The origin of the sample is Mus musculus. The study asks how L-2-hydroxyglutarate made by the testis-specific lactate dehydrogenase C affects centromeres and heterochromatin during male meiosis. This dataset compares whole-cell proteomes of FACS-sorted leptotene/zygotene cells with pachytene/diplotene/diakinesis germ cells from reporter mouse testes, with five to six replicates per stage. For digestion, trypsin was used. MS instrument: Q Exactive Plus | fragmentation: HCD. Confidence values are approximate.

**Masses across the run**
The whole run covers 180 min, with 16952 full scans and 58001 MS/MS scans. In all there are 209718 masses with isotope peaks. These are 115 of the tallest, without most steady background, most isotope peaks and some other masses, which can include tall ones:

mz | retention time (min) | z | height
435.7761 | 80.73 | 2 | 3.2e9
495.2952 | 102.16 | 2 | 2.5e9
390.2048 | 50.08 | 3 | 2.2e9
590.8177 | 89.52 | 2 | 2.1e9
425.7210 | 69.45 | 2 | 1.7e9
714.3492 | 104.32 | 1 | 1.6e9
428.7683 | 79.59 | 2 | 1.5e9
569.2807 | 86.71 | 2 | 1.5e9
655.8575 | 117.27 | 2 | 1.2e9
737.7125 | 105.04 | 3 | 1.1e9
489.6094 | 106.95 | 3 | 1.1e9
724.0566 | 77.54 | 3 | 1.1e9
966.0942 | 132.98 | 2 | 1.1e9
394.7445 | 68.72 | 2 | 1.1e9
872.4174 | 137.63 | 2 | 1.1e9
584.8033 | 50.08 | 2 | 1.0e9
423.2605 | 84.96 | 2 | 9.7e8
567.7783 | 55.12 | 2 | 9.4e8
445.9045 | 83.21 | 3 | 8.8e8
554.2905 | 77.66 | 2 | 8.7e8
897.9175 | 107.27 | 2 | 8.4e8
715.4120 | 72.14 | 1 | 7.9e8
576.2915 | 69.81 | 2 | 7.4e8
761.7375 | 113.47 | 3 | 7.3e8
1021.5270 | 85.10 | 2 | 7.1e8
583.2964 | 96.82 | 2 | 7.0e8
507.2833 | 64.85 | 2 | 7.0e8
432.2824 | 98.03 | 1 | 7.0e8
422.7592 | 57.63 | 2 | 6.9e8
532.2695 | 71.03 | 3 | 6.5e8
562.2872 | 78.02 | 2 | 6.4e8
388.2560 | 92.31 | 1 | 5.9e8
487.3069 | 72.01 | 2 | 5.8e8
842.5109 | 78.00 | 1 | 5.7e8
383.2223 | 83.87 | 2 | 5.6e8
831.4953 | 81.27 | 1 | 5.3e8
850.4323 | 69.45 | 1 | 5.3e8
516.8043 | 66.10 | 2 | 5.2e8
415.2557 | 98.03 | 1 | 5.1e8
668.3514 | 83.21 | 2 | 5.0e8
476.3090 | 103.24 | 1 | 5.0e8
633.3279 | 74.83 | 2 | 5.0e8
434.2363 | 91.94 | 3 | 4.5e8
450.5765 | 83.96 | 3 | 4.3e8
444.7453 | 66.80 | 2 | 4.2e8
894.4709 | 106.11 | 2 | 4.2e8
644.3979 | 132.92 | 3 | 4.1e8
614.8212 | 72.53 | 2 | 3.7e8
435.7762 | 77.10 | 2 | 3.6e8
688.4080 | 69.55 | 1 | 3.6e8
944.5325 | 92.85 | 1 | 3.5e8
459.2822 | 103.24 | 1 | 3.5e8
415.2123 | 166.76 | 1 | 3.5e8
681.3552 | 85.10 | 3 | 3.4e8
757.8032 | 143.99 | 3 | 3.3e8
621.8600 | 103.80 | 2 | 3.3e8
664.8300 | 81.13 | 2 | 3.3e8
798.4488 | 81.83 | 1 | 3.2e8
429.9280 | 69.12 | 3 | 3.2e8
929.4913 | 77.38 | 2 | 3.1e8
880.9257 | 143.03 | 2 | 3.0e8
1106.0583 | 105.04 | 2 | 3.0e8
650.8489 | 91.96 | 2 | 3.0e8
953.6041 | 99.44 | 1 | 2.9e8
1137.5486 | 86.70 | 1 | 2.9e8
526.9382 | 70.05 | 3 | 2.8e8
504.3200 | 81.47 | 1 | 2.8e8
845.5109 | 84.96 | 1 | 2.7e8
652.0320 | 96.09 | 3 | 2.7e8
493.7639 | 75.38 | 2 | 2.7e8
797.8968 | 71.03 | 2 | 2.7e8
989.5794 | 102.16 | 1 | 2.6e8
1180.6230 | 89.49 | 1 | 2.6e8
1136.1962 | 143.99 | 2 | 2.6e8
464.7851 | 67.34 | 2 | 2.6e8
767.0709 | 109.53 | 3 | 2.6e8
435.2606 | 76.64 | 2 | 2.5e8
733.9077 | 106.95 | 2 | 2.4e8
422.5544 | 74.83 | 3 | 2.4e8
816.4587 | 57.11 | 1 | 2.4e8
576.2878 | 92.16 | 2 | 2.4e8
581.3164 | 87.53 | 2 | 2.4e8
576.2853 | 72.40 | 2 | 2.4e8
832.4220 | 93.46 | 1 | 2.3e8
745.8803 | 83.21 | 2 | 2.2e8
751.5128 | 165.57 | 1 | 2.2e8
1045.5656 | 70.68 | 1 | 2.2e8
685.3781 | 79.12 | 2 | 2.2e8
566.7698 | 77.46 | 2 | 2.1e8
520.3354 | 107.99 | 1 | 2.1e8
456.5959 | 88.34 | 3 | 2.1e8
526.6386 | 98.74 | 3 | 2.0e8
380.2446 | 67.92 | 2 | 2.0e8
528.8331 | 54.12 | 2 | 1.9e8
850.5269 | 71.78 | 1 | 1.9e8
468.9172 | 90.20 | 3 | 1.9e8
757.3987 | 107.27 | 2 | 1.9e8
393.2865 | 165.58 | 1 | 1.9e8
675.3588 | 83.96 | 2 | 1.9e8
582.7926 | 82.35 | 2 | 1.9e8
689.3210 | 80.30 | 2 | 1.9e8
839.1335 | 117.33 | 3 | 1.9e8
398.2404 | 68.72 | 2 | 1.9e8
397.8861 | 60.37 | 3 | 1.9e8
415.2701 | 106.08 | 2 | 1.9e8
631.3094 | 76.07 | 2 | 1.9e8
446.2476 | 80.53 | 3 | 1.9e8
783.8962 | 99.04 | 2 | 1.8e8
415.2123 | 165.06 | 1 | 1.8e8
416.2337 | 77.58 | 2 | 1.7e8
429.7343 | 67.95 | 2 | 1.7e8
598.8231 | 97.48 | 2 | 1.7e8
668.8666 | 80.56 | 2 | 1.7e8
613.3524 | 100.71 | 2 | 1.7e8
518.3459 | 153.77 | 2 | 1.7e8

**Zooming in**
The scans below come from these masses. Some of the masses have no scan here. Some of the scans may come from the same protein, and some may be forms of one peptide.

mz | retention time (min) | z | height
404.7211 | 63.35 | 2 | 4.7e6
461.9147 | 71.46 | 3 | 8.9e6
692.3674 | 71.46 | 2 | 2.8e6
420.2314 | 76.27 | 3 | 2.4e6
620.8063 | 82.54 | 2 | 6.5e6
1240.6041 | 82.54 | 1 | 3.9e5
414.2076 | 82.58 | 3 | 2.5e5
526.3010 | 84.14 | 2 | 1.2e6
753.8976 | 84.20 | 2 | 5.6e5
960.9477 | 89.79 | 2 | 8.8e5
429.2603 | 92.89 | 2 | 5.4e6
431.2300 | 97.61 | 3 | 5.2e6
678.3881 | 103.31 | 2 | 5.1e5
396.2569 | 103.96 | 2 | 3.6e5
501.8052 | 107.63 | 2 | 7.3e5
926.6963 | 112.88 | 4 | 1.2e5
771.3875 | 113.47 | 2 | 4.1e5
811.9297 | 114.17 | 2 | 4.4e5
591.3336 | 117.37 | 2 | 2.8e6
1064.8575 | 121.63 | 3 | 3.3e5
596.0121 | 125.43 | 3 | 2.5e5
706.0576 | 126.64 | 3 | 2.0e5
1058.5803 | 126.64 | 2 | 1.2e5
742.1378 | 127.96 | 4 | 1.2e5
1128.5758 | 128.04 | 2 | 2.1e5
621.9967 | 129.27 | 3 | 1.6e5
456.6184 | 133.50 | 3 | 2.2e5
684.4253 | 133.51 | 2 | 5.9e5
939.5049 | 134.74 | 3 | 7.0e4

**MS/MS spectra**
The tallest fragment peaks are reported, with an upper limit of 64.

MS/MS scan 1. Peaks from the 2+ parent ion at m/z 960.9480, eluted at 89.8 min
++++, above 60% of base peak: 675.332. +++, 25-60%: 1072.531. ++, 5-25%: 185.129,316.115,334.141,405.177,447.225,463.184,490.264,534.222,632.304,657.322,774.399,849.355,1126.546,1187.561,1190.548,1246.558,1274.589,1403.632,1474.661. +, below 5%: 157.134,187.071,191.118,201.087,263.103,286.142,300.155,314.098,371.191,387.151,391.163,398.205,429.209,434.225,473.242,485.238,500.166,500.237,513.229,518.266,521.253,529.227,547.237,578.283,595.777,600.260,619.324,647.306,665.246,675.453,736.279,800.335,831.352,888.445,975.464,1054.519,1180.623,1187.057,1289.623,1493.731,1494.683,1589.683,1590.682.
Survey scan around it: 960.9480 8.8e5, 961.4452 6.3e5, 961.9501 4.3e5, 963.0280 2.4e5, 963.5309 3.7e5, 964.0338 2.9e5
Top hit: IAFDAESDPSNVPGSGTEK
ID confidence: very high
Close rivals: none found
Ion assignments: 157.134: a2, 185.129: b2, 187.071: internal-DA, 201.087: internal-AE, 263.103: internal-FD, 316.115: internal-DAE, 334.141: internal-AFD, 387.151: internal-SDPS, 398.205: internal-PSNV, 405.177: internal-AFDA, 429.209: b4-H2O, 434.225: y4, 447.225: b4, 463.184: internal-FDAE, 490.264: a5, 518.266: b5, 521.253: y5, 529.227: internal-PGSGTE, 578.283: y6, 647.306: b6, 657.322: y7-H2O, 675.332: y7, 774.399: y8, 831.352: b8-H2O, 849.355: b8, 888.445: y9, 975.464: y10, 1054.519: y11-H2O, 1072.531: y11, 1187.561: y12, 1246.558: b12, 1274.589: y13, 1403.632: y14, 1474.661: y15, 1589.683: y16, 1590.682: y16+i

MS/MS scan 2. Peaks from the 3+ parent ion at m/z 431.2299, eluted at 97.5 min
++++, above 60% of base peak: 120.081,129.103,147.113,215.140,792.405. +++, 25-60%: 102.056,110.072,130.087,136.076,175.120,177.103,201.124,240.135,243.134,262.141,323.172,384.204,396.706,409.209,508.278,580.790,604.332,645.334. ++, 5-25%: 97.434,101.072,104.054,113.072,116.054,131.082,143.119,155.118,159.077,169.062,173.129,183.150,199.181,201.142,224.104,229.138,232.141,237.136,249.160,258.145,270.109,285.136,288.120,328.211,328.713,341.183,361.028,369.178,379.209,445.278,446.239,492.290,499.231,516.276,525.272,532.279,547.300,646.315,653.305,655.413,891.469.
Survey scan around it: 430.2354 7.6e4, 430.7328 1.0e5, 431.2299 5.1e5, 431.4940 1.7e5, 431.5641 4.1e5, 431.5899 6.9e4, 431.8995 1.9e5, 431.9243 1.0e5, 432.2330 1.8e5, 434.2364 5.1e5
Top hit: IEGTVFHVFDK
ID confidence: very high
Close rivals: none found
Ion assignments: 102.056: immonium E, 110.072: immonium H, 120.081: immonium F, 129.103: y1-H2O, 130.087: y1-NH3, 131.082: internal-GT-CO, 147.113: y1, 159.077: internal-GT, 173.129: internal-TV-CO, 201.124: internal-TV, 215.140: a2, 237.136: internal-HV, 240.135: internal-GTV-H2O, 243.134: b2, 258.145: internal-GTV, 262.141: y2, 270.109: internal-EGT-H2O, 285.136: internal-FH, 288.120: internal-EGT, 323.172: y5^2, 384.204: internal-VFH, 396.706: y6^2, 409.209: y3, 446.239: y7^2, 499.231: internal-HVFD, 508.278: y4, 516.276: y9-H2O^2, 525.272: y9^2, 580.790: y10-H2O^2, 645.334: y5, 792.405: y6, 891.469: y7

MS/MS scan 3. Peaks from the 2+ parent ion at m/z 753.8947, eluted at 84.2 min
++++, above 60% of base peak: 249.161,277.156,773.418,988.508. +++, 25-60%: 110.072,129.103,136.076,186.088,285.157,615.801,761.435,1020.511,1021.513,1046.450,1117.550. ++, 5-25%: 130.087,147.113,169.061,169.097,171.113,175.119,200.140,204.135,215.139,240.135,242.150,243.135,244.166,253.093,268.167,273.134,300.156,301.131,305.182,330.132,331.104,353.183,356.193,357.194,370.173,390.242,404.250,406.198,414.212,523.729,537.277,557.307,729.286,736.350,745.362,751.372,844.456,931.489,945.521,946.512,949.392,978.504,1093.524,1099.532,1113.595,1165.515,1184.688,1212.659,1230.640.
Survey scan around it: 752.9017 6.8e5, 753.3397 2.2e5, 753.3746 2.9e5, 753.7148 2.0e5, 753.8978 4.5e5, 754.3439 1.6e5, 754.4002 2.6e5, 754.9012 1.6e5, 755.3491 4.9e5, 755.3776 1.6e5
Top hit: LYLEGSAPSGQVSAK
ID confidence: very high
Close rivals: none found
Ion assignments: 129.103: y1-H2O, 130.087: y1-NH3, 136.076: immonium Y, 147.113: y1, 169.097: internal-AP, 186.088: internal-GQ, 200.140: y2-H2O, 215.139: internal-LE-CO, 243.135: internal-LE, 249.161: a2, 277.156: b2, 285.157: internal-GQV, 300.156: internal-LEG, 305.182: y3, 370.173: internal-PSGQ, 390.242: b3, 404.250: y4, 406.198: internal-YLE, 773.418: y8, 844.456: y9, 931.489: y10, 988.508: y11, 1099.532: y12-H2O, 1117.550: y12, 1230.640: y13

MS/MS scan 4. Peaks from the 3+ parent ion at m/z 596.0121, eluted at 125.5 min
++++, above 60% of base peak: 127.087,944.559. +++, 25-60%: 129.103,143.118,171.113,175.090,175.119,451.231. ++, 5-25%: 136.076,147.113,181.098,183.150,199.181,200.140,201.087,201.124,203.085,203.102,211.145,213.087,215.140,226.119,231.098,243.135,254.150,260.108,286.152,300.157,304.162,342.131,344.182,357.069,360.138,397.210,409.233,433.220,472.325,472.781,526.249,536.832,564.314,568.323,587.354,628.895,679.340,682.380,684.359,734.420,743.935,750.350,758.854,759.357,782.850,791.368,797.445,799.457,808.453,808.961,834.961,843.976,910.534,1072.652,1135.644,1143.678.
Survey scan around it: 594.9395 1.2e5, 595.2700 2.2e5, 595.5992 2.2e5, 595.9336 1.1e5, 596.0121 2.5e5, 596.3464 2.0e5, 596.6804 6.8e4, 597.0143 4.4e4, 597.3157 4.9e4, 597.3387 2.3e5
Top hit: VAETELAKPLFDALLR
ID confidence: very high
Close rivals: none found
Ion assignments: 143.118: a2, 171.113: b2, 175.119: y1, 183.150: internal-PL-CO, 200.140: internal-AK, 201.087: internal-AE, 203.102: internal-ET-CO, 211.145: internal-PL, 213.087: internal-ET-H2O, 215.140: internal-EL-CO, 231.098: internal-ET, 243.135: internal-EL, 300.157: b3, 342.131: internal-ETE-H2O, 344.182: internal-TEL, 360.138: internal-ETE, 472.325: y4, 472.781: y8^2, 536.832: y9^2, 587.354: y5, 628.895: y11^2, 684.359: b13-H2O^2, 734.420: y6, 743.935: y13^2, 797.445: b15-H2O^2, 799.457: y14-H2O^2, 808.453: y14^2, 808.961: y14^2+i, 834.961: y15-H2O^2, 843.976: y15^2, 944.559: y8, 1072.652: y9, 1143.678: y10

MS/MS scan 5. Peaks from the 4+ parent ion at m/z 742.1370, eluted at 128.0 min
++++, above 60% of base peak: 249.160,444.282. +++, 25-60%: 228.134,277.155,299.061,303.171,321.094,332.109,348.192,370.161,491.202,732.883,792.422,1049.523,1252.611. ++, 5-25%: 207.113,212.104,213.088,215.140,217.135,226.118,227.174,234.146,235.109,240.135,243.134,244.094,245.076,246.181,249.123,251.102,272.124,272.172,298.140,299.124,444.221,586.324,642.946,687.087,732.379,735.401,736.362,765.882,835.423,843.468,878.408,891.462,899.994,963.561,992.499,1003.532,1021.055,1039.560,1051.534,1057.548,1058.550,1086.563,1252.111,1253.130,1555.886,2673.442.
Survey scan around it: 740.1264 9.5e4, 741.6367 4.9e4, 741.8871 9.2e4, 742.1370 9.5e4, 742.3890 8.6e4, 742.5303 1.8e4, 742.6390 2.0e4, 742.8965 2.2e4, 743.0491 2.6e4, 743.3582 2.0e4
Top hit: LAYLSDEMNEIESGKIIFSEHLPLSK picked at isotope +2
ID confidence: high
Close rivals: none found
Ion assignments: 234.146: y2, 348.192: b3, 444.282: y4, 1021.055: y18^2, 1039.560: y9-H2O, 1057.548: y9, 1058.550: y9+i, 1086.563: y19^2, 1252.111: y22^2, 1252.611: y22^2+i, 1555.886: y14

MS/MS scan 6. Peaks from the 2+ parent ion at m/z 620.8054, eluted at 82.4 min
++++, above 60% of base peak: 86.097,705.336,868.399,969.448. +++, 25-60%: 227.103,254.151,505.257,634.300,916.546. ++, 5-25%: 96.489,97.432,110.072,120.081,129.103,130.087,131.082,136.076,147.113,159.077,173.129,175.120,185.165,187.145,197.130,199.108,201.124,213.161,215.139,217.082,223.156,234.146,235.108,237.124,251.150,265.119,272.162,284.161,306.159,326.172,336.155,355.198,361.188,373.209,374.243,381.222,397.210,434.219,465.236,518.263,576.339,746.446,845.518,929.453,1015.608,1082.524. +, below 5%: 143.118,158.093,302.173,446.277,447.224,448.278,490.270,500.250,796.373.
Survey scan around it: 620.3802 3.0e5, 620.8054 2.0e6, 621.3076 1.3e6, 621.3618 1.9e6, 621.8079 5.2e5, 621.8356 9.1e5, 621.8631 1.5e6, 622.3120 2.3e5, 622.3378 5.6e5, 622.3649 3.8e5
Top hit: ASLTYAEAQMR
ID confidence: very high
Close rivals: none found
Ion assignments: 86.097: immonium L/I, 131.082: a2, 136.076: immonium Y, 158.093: y1-NH3, 159.077: b2, 173.129: internal-SL-CO, 175.120: y1, 187.145: internal-LT-CO, 197.130: internal-LT-H2O, 201.124: internal-SL, 215.139: internal-LT, 235.108: internal-YA, 237.124: internal-TY-CO, 254.151: b3-H2O, 265.119: internal-TY, 272.162: b3, 284.161: internal-SLT-H2O, 302.173: internal-SLT, 306.159: y2, 336.155: internal-TYA, 355.198: b4-H2O, 373.209: b4, 434.219: y3, 465.236: internal-SLTY, 505.257: y4, 518.263: b5-H2O, 634.300: y5, 705.336: y6, 868.399: y7, 969.448: y8, 1082.524: y9

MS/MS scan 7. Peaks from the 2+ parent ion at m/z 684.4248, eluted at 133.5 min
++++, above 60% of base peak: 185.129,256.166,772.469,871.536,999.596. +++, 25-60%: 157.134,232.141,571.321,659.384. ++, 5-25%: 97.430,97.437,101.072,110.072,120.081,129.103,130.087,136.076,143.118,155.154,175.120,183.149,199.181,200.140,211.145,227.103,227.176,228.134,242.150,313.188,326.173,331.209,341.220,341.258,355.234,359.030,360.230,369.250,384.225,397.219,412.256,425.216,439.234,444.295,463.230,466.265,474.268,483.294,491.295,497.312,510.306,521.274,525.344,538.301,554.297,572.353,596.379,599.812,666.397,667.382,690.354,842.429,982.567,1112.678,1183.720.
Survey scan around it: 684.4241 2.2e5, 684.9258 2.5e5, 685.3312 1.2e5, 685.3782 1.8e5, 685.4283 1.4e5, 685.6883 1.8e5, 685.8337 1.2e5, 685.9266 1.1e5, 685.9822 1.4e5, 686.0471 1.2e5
Top hit: ALALQVLSQIVGR
ID confidence: very high
Close rivals: none found
Ion assignments: 101.072: immonium Q, 157.134: a2, 175.120: y1, 185.129: b2, 200.140: internal-QV-CO, 228.134: internal-QV, 232.141: y2, 242.150: internal-LQ, 256.166: b3, 313.188: internal-ALQ, 331.209: y3, 341.220: internal-LQV, 341.258: a4, 369.250: b4, 412.256: internal-ALQV, 444.295: y4, 491.295: y9-H2O^2, 497.312: b5, 572.353: y5, 596.379: b6, 659.384: y6, 772.469: y7, 871.536: y8, 982.567: y9-NH3, 999.596: y9, 1112.678: y10, 1183.720: y11

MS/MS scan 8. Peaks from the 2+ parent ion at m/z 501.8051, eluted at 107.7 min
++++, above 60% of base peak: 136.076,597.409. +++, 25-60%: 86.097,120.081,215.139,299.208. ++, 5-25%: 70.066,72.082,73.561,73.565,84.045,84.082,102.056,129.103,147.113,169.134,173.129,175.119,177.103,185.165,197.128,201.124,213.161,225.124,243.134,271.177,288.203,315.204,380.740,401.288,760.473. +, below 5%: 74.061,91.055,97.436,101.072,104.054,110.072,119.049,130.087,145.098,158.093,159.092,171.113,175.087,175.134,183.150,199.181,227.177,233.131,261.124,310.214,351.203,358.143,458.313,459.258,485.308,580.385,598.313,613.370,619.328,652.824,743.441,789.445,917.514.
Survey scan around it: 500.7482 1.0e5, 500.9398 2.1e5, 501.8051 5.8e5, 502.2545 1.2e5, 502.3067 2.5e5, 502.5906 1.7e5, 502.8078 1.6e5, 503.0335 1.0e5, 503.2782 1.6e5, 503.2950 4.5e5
Top hit: ELYPVLLR
ID confidence: very high
Close rivals: none found
Ion assignments: 70.066: immonium P, 72.082: immonium V, 84.045: immonium E-H2O, 86.097: immonium L/I, 102.056: a1, 136.076: immonium Y, 158.093: y1-NH3, 169.134: internal-PV-CO, 175.119: y1, 185.165: internal-VL-CO, 197.128: internal-PV, 199.181: internal-LL-CO, 213.161: internal-VL, 215.139: a2, 225.124: b2-H2O, 227.177: internal-LL, 243.134: b2, 261.124: internal-YP, 271.177: y2-NH3, 288.203: y2, 299.208: y5^2, 310.214: internal-PVL, 380.740: y6^2, 401.288: y3, 580.385: y5-NH3, 597.409: y5, 743.441: y6-NH3, 760.473: y6

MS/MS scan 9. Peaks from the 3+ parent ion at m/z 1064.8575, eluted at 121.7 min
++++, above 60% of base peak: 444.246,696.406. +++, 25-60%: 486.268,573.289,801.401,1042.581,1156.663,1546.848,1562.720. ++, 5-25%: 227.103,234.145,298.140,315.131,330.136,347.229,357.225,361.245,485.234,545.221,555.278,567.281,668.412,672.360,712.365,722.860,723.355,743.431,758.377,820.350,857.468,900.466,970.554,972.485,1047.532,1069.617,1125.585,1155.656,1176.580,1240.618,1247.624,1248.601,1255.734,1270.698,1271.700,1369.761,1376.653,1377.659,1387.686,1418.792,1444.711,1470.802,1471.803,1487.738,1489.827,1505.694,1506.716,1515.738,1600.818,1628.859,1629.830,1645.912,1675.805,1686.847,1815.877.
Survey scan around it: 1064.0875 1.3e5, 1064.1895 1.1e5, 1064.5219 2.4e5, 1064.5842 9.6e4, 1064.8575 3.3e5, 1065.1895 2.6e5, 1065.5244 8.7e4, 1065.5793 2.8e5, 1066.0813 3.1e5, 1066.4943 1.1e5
Top hit: no reliable match

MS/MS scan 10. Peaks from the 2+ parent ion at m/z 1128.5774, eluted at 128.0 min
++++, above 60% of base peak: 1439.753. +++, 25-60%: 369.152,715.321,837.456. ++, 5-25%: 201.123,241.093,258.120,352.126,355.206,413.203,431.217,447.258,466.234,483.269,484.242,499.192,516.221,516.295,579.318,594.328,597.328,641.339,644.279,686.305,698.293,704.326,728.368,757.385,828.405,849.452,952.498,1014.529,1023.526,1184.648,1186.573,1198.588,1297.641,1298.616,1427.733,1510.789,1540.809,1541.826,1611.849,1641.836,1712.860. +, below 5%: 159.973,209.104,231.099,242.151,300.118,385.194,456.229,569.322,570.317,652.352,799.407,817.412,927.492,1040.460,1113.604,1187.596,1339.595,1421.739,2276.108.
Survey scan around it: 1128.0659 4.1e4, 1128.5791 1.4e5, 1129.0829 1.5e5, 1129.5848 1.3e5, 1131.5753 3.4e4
Top hit: LTESLAMAPASAVSGLYFSNVK
ID confidence: high
Close rivals: none found
Ion assignments: 413.203: b4-H2O, 431.217: b4, 447.258: y4, 594.328: y5, 597.328: b6-H2O, 728.368: b7-H2O, 757.385: y6, 799.407: b8-H2O, 817.412: b8, 927.492: y8, 1014.529: y9, 1113.604: y10, 1184.648: y11, 1421.739: y14-H2O, 1439.753: y14, 1510.789: y15, 1641.836: y16, 1712.860: y17

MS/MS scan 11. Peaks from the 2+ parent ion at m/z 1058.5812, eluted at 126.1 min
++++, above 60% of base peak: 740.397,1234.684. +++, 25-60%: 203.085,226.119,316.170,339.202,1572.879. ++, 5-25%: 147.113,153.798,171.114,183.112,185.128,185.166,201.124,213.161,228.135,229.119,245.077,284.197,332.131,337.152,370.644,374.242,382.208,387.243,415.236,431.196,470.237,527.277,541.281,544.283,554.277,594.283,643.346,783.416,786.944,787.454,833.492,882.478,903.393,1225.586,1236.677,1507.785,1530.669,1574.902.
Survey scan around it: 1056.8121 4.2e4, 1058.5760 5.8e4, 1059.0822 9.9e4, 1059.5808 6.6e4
Top hit: MALVEPQIPGINIPPNVADK
ID confidence: high
Close rivals: none found
Ion assignments: 147.113: y1, 171.114: internal-GI, 185.128: internal-AL, 185.166: internal-LV-CO, 201.124: internal-VE-CO, 203.085: b2, 213.161: internal-LV, 226.119: internal-PQ, 228.135: internal-IN, 229.119: internal-VE, 284.197: internal-ALV, 316.170: b3, 339.202: internal-PQI, 382.208: internal-PGIN, 387.243: a4, 415.236: b4, 544.283: b5, 643.346: y6, 740.397: y7, 786.944: y15^2, 882.478: b8, 1234.684: y12, 1572.879: y15

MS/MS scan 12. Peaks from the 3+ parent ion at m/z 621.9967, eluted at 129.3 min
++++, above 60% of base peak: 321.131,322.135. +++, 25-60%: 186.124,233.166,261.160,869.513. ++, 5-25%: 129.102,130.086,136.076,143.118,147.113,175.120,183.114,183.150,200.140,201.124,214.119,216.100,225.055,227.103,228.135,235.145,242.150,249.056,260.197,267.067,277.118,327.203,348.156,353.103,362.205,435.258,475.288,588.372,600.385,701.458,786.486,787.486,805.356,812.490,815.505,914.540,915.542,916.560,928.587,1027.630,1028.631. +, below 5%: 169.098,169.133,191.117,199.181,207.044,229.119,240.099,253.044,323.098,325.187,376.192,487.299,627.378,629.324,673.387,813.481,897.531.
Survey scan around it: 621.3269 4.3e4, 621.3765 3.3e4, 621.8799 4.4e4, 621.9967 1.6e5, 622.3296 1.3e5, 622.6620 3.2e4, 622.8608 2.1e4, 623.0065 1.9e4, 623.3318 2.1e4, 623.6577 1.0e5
Top hit: VYNDAQNMLNILISQK
ID confidence: high
Close rivals: none found
Ion assignments: 129.102: y1-H2O, 130.086: y1-NH3, 136.076: immonium Y, 147.113: y1, 235.145: a2, 362.205: y3, 475.288: y4, 588.372: y5, 701.458: y6, 805.356: b7, 815.505: y7, 928.587: y8

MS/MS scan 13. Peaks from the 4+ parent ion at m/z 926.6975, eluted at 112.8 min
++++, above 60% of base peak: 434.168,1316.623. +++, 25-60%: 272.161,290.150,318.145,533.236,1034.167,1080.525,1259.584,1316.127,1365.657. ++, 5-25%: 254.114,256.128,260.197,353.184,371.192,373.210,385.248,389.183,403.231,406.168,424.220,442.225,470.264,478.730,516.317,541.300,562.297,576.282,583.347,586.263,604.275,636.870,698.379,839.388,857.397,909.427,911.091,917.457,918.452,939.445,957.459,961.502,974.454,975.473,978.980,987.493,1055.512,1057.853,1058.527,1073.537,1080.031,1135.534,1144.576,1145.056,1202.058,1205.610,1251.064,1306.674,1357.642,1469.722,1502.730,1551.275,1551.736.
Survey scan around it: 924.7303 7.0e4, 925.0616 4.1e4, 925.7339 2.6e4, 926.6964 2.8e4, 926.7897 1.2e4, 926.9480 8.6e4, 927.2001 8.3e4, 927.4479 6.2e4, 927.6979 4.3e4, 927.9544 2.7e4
Top hit: SQW[Dioxidation]VAPSSVVLDDEGQNEDDVEKDEERELLLK
ID confidence: low
Close rivals: none found
Ion assignments: 256.128: internal-APS, 260.197: y2, 290.150: internal-W[Dioxidation]V-CO, 318.145: internal-W[Dioxidation]V, 371.192: internal-PSSV, 373.210: internal-SSVV, 389.183: internal-W[Dioxidation]VA, 406.168: a3, 434.168: b3, 470.264: internal-PSSVV, 533.236: b4, 576.282: a5, 583.347: internal-PSSVVL, 586.263: b5-H2O, 604.275: b5, 636.870: y10^2, 974.454: b9, 978.980: y16-NH3^2, 987.493: y16^2, 1034.167: y27^3, 1055.512: b10-H2O, 1057.853: y28^3, 1073.537: b10, 1080.031: y18^2, 1080.525: y18^2+i, 1135.534: y19-H2O^2, 1202.058: y20^2, 1251.064: y21-NH3^2, 1259.584: y21^2, 1316.127: y22^2, 1316.623: y22^2+i, 1365.657: y23^2

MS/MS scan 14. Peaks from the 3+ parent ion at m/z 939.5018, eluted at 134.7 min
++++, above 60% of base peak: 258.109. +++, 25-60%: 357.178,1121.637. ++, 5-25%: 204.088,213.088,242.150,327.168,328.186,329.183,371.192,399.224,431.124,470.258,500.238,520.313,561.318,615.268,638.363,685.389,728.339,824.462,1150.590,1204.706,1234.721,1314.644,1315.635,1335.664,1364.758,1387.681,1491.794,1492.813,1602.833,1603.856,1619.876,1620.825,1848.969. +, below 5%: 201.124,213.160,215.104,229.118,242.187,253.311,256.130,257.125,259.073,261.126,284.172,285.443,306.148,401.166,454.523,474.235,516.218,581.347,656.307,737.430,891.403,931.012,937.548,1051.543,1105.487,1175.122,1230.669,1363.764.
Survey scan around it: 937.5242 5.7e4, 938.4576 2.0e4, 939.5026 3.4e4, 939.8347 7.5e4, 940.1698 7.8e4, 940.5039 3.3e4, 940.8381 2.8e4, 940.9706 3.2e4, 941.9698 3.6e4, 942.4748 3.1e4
Top hit: DAAVLDVDGLDIQQELPSLSVGPSLHK
ID confidence: very high
Close rivals: none found
Ion assignments: 201.124: internal-SL, 213.160: internal-VL, 215.104: internal-DV, 229.118: internal-LD, 242.150: internal-IQ, 257.125: internal-QQ, 258.109: b3, 284.172: y2, 328.186: internal-VLD, 329.183: a4, 357.178: b4, 371.192: internal-QEL, 399.224: internal-AVLD, 401.166: internal-DGLD, 470.258: b5, 561.318: y11^2, 581.347: y5, 638.363: y6, 737.430: y7, 824.462: y8, 937.548: y9, 1121.637: y11, 1230.669: y23^2, 1234.721: y12, 1335.664: b26^2, 1363.764: y13, 1364.758: y13+i, 1491.794: y14, 1602.833: y15-NH3, 1619.876: y15

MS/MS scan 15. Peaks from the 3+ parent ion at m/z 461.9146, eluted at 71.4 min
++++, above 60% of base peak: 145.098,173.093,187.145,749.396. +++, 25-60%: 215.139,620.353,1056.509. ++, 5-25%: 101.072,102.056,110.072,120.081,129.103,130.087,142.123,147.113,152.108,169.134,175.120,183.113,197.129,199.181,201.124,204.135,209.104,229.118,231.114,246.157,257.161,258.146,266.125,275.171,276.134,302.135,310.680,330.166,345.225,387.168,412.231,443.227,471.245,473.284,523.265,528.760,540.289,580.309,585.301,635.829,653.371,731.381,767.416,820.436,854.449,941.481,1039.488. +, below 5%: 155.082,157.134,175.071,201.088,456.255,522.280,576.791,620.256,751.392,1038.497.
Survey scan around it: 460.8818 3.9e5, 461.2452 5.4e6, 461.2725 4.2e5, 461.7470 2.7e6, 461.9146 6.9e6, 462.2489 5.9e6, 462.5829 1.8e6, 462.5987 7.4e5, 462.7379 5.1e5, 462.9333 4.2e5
Top hit: ITLDSSNLQHQK
ID confidence: very high
Close rivals: none found
Ion assignments: 101.072: immonium Q, 110.072: immonium H, 129.103: y1-H2O, 130.087: y1-NH3, 147.113: y1, 187.145: a2, 197.129: b2-H2O, 215.139: b2, 257.161: y2-H2O, 258.146: y2-NH3, 275.171: y2, 330.166: internal-TLD, 412.231: y3, 443.227: internal-SNLQ, 471.245: y8^2, 522.280: y4-H2O, 523.265: y4-NH3, 528.760: y9^2, 540.289: y4, 576.791: y10-NH3^2, 585.301: y10^2, 635.829: y11^2, 653.371: y5, 767.416: y6, 854.449: y7, 941.481: y8, 1038.497: y9-H2O, 1039.488: y9-NH3, 1056.509: y9
Looks chimeric with: TAEFQVAR (2+), giving 173.093: b2, 175.120: y1, 246.157: y2, 302.135: b3, 345.225: y3, 473.284: y4, 620.353: y5, 749.396: y6, 820.436: y7

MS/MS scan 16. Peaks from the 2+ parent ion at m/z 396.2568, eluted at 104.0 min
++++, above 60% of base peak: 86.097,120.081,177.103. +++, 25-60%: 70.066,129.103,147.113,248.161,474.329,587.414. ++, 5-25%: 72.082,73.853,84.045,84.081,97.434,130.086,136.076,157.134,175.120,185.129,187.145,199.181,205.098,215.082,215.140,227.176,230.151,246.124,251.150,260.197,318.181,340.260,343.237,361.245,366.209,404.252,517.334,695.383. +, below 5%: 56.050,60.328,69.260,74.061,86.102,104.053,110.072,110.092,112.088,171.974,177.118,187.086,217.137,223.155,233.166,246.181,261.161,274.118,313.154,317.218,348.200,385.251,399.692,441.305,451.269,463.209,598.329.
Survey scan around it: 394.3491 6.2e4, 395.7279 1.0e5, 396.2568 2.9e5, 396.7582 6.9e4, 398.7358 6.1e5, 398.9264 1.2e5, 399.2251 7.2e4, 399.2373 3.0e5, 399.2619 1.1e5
Top hit: GFLLLTK
ID confidence: high
Close rivals: none found
Ion assignments: 74.061: immonium T, 84.081: immonium K-NH3, 86.097: immonium L/I, 120.081: immonium F, 129.103: y1-H2O, 130.086: y1-NH3, 147.113: y1, 177.103: a2, 187.086: b2-H2O, 187.145: internal-LT-CO, 199.181: internal-LL-CO, 205.098: b2, 215.140: internal-LT, 227.176: internal-LL, 230.151: y2-H2O, 233.166: internal-FL-CO, 248.161: y2, 261.161: internal-FL, 318.181: b3, 340.260: internal-LLL, 343.237: y3-H2O, 361.245: y3, 441.305: internal-LLLT, 474.329: y4, 587.414: y5

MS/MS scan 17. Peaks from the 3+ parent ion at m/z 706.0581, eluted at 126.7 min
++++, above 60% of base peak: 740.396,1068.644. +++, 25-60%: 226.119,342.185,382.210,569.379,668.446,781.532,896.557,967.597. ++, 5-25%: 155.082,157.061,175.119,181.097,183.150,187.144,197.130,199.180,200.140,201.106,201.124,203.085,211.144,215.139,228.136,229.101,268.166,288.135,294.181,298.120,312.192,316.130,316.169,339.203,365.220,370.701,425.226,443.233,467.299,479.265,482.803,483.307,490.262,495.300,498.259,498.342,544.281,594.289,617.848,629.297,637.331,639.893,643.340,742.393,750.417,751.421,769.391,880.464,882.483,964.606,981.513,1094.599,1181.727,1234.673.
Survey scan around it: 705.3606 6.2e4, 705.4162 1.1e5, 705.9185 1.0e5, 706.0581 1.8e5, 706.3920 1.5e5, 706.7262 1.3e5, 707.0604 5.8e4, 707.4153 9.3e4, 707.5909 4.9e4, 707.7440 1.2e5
Same neutral mass as scan 11, at another charge. Shared peaks include that scan's b2, b3, b5, b8, y6, y7 and y12.
Top hit: MALVEPQIPGINIPPNVADK
ID confidence: high
Close rivals: none found
Ion assignments: 203.085: b2, 316.169: b3, 370.701: y7^2, 544.281: b5, 617.848: y12^2, 643.340: y6, 740.396: y7, 769.391: b7, 882.483: b8, 1234.673: y12

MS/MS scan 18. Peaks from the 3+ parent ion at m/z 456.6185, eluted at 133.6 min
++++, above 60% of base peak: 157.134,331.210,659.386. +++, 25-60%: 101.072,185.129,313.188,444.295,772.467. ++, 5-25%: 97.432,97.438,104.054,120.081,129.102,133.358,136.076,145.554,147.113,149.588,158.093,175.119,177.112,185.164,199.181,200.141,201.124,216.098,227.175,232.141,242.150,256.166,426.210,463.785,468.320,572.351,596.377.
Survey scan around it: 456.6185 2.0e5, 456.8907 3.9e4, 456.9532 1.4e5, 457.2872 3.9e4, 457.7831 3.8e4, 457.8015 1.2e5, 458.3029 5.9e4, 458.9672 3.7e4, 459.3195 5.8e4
The same neutral mass as scan 7, at another charge and at about the same time. Recurring here: scan 7's b6, y1, y2, y3, y4, y5, y6 and y7.
Top hit: ALALQVLSQIVGR
ID confidence: very high
Close rivals: none found
Ion assignments: 101.072: immonium Q, 157.134: a2, 158.093: y1-NH3, 175.119: y1, 185.129: b2, 201.124: internal-LS, 216.098: internal-SQ, 232.141: y2, 242.150: internal-LQ, 256.166: b3, 313.188: internal-ALQ, 331.210: y3, 444.295: y4, 572.351: y5, 596.377: b6, 659.386: y6, 772.467: y7

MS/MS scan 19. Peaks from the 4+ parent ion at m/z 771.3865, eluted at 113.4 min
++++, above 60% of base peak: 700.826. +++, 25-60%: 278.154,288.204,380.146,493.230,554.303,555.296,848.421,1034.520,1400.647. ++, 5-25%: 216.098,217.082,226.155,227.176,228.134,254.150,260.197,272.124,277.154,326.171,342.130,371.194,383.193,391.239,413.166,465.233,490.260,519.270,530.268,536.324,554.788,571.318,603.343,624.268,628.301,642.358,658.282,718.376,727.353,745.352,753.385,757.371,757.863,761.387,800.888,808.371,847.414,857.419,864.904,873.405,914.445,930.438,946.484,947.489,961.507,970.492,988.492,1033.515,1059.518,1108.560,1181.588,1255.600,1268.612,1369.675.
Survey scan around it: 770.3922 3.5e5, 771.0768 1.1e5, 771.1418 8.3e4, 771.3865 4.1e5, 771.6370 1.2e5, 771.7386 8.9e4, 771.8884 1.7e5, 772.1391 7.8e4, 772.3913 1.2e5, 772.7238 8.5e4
Top hit: none found

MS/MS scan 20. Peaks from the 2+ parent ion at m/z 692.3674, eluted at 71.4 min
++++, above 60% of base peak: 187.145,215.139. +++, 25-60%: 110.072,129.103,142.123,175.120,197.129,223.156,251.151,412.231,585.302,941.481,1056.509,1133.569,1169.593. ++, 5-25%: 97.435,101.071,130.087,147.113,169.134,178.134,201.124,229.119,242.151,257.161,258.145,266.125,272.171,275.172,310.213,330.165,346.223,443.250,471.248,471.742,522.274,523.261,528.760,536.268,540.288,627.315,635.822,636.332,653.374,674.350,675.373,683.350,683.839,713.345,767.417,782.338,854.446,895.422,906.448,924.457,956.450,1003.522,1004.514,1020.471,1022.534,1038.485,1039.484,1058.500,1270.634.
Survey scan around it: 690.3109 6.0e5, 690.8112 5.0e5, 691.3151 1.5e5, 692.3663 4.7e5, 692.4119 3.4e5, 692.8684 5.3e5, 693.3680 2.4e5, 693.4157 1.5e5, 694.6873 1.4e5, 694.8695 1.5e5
The same neutral mass as scan 15, in a different charge state and at about the same time. Shared peaks include that scan's y6, y7, y8, y8^2, y9, y9^2, y10^2 and y11^2.
Top hit: ITLDSSNLQHQK
ID confidence: very high
Close rivals: none found
Ion assignments: 101.071: immonium Q, 110.072: immonium H, 129.103: y1-H2O, 130.087: y1-NH3, 147.113: y1, 187.145: a2, 197.129: b2-H2O, 201.124: internal-LD-CO, 215.139: b2, 229.119: internal-LD, 242.151: internal-LQ, 257.161: y2-H2O, 258.145: y2-NH3, 266.125: internal-QH, 275.172: y2, 310.213: b3-H2O, 330.165: internal-TLD, 412.231: y3, 443.250: b4, 471.248: y8^2, 523.261: y4-NH3, 528.760: y9^2, 540.288: y4, 585.302: y10^2, 627.315: y11-NH3^2, 635.822: y11^2, 653.374: y5, 713.345: b7-H2O, 767.417: y6, 854.446: y7, 924.457: y8-NH3, 941.481: y8, 1039.484: y9-NH3, 1056.509: y9, 1169.593: y10, 1270.634: y11

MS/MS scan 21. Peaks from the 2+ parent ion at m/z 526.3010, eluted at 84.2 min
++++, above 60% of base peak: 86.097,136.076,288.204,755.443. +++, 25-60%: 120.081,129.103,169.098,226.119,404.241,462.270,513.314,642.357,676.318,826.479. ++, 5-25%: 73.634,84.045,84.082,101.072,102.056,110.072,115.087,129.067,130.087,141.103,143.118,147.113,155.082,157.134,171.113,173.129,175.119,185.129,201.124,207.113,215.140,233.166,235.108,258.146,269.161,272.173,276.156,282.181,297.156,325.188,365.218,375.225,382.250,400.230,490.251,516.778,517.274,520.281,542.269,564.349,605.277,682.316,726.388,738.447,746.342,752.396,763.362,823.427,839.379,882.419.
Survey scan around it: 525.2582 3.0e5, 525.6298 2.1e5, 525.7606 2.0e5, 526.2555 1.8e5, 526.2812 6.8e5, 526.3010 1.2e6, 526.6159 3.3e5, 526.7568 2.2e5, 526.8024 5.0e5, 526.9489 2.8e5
Top hit: AGPALELQPR
ID confidence: very high
Close rivals: none found
Ion assignments: 84.045: immonium E-H2O, 86.097: immonium L/I, 101.072: a2, 102.056: immonium E, 129.067: b2, 175.119: y1, 226.119: b3, 269.161: a4, 272.173: y2, 282.181: internal-PAL, 297.156: b4, 400.230: y3, 462.270: y8^2, 513.314: y4, 642.357: y5, 755.443: y6, 826.479: y7

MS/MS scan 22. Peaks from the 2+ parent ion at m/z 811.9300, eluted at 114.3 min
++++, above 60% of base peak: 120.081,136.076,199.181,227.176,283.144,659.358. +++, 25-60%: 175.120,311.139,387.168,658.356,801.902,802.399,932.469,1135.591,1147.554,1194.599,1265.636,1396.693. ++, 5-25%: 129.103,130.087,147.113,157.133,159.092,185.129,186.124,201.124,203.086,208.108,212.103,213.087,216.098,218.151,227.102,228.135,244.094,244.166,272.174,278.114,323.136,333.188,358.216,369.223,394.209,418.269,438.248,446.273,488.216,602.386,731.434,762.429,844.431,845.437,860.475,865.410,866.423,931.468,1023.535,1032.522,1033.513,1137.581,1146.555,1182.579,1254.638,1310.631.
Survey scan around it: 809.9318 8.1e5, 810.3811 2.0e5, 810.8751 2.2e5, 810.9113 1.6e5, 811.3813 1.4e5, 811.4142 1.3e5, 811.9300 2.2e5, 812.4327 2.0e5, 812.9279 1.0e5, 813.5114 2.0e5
Top hit: LIMAGNYEEALSIAK
ID confidence: very high
Close rivals: none found
Ion assignments: 129.103: y1-H2O, 130.087: y1-NH3, 136.076: immonium Y, 147.113: y1, 199.181: a2, 201.124: y2-NH3, 218.151: y2, 227.176: b2, 358.216: b3, 418.269: y4, 602.386: y6, 731.434: y7, 860.475: y8, 1023.535: y9, 1137.581: y10, 1194.599: y11, 1265.636: y12, 1396.693: y13

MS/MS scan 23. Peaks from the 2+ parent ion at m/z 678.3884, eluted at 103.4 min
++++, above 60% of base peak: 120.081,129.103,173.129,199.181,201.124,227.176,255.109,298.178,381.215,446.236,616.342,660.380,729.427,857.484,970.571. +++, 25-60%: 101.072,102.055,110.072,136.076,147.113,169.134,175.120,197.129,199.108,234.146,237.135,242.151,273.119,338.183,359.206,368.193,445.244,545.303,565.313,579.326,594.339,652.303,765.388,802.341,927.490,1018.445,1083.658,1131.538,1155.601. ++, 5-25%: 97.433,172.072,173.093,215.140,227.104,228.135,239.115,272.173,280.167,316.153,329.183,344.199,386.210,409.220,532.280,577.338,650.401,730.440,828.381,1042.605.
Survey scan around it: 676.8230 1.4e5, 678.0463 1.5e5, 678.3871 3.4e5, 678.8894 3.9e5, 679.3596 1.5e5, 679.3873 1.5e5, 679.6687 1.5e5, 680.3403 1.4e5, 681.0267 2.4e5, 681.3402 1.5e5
Top hit: NGTILQLAVSPSR
ID confidence: very high
Close rivals: none found
Ion assignments: 101.072: immonium Q, 172.072: b2, 175.120: y1, 255.109: b3-H2O, 273.119: b3, 359.206: y3, 368.193: b4-H2O, 386.210: b4, 446.236: y4, 545.303: y5, 616.342: y6, 729.427: y7, 857.484: y8, 970.571: y9, 1083.658: y10

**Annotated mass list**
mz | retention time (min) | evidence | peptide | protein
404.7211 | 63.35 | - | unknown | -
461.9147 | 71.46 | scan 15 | ITLDSSNLQHQK | Dis3
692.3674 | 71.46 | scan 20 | ITLDSSNLQHQK | Dis3
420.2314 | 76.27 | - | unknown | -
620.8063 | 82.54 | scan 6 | ASLTYAEAQMR | Dis3
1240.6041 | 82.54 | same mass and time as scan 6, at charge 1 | ASLTYAEAQMR | Dis3
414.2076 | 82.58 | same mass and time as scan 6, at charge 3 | ASLTYAEAQMR | Dis3
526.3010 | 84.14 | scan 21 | AGPALELQPR | Dis3
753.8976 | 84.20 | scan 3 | LYLEGSAPSGQVSAK | Lyst
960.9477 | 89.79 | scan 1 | IAFDAESDPSNVPGSGTEK | Elmo2
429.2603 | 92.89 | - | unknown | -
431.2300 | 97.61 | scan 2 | IEGTVFHVFDK | Dis3
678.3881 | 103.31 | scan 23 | NGTILQLAVSPSR | Elmo2
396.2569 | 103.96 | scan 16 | GFLLLTK | Lyst
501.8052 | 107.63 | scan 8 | ELYPVLLR | Rpap1
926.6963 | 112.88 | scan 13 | SQW[Dioxidation]VAPSSVVLDDEGQNEDDVEKDEERELLLK (only a guess) | Dis3, if the peptide is right
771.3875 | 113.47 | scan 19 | unknown | -
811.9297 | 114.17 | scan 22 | LIMAGNYEEALSIAK | Mtr
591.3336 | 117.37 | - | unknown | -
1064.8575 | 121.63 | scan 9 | unknown | -
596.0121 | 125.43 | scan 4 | VAETELAKPLFDALLR | Lyst
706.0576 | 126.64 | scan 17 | MALVEPQIPGINIPPNVADK | Dis3
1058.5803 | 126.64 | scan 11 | MALVEPQIPGINIPPNVADK | Dis3
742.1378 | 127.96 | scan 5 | LAYLSDEMNEIESGKIIFSEHLPLSK picked at isotope +2 | Dis3
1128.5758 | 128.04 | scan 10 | LTESLAMAPASAVSGLYFSNVK | Mtr
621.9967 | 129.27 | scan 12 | VYNDAQNMLNILISQK | Mtr
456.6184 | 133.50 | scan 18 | ALALQVLSQIVGR | Rpap1
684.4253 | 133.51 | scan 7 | ALALQVLSQIVGR | Rpap1
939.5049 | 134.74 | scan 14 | DAAVLDVDGLDIQQELPSLSVGPSLHK | Lyst

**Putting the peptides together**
- Scans 1 and 23: 2 peptides of Engulfment and cell motility protein 2 (Elmo2, Q8BHL5). These scans cover residues 71-83 and 334-352 of its 732 residues.
- Scans 2, 5, 6, 11, 15, 17, 20 and 21: 6 peptides of Exosome complex exonuclease RRP44 (Dis3, Q9CSH3). These scans cover residues 44-53, 211-236, 586-596, 896-906, 911-922 and 925-944 of its 958 residues. Scan 13 may belong here too.
- Scans 3, 4, 14 and 16: 4 peptides of Lysosomal-trafficking regulator (Lyst, P97412). These scans cover residues 51-57, 122-136, 833-859 and 1144-1159 of its 3788 residues.
- Scans 7, 8 and 18: 2 peptides of RNA polymerase II-associated protein 1 (Rpap1, Q80TE0). These scans cover residues 424-436 and 709-716 of its 1409 residues.
- Scans 10, 12 and 22: 3 peptides of Methionine synthase (Mtr, A6H5Y3). These scans cover residues 377-391, 997-1012 and 1191-1212 of its 1253 residues.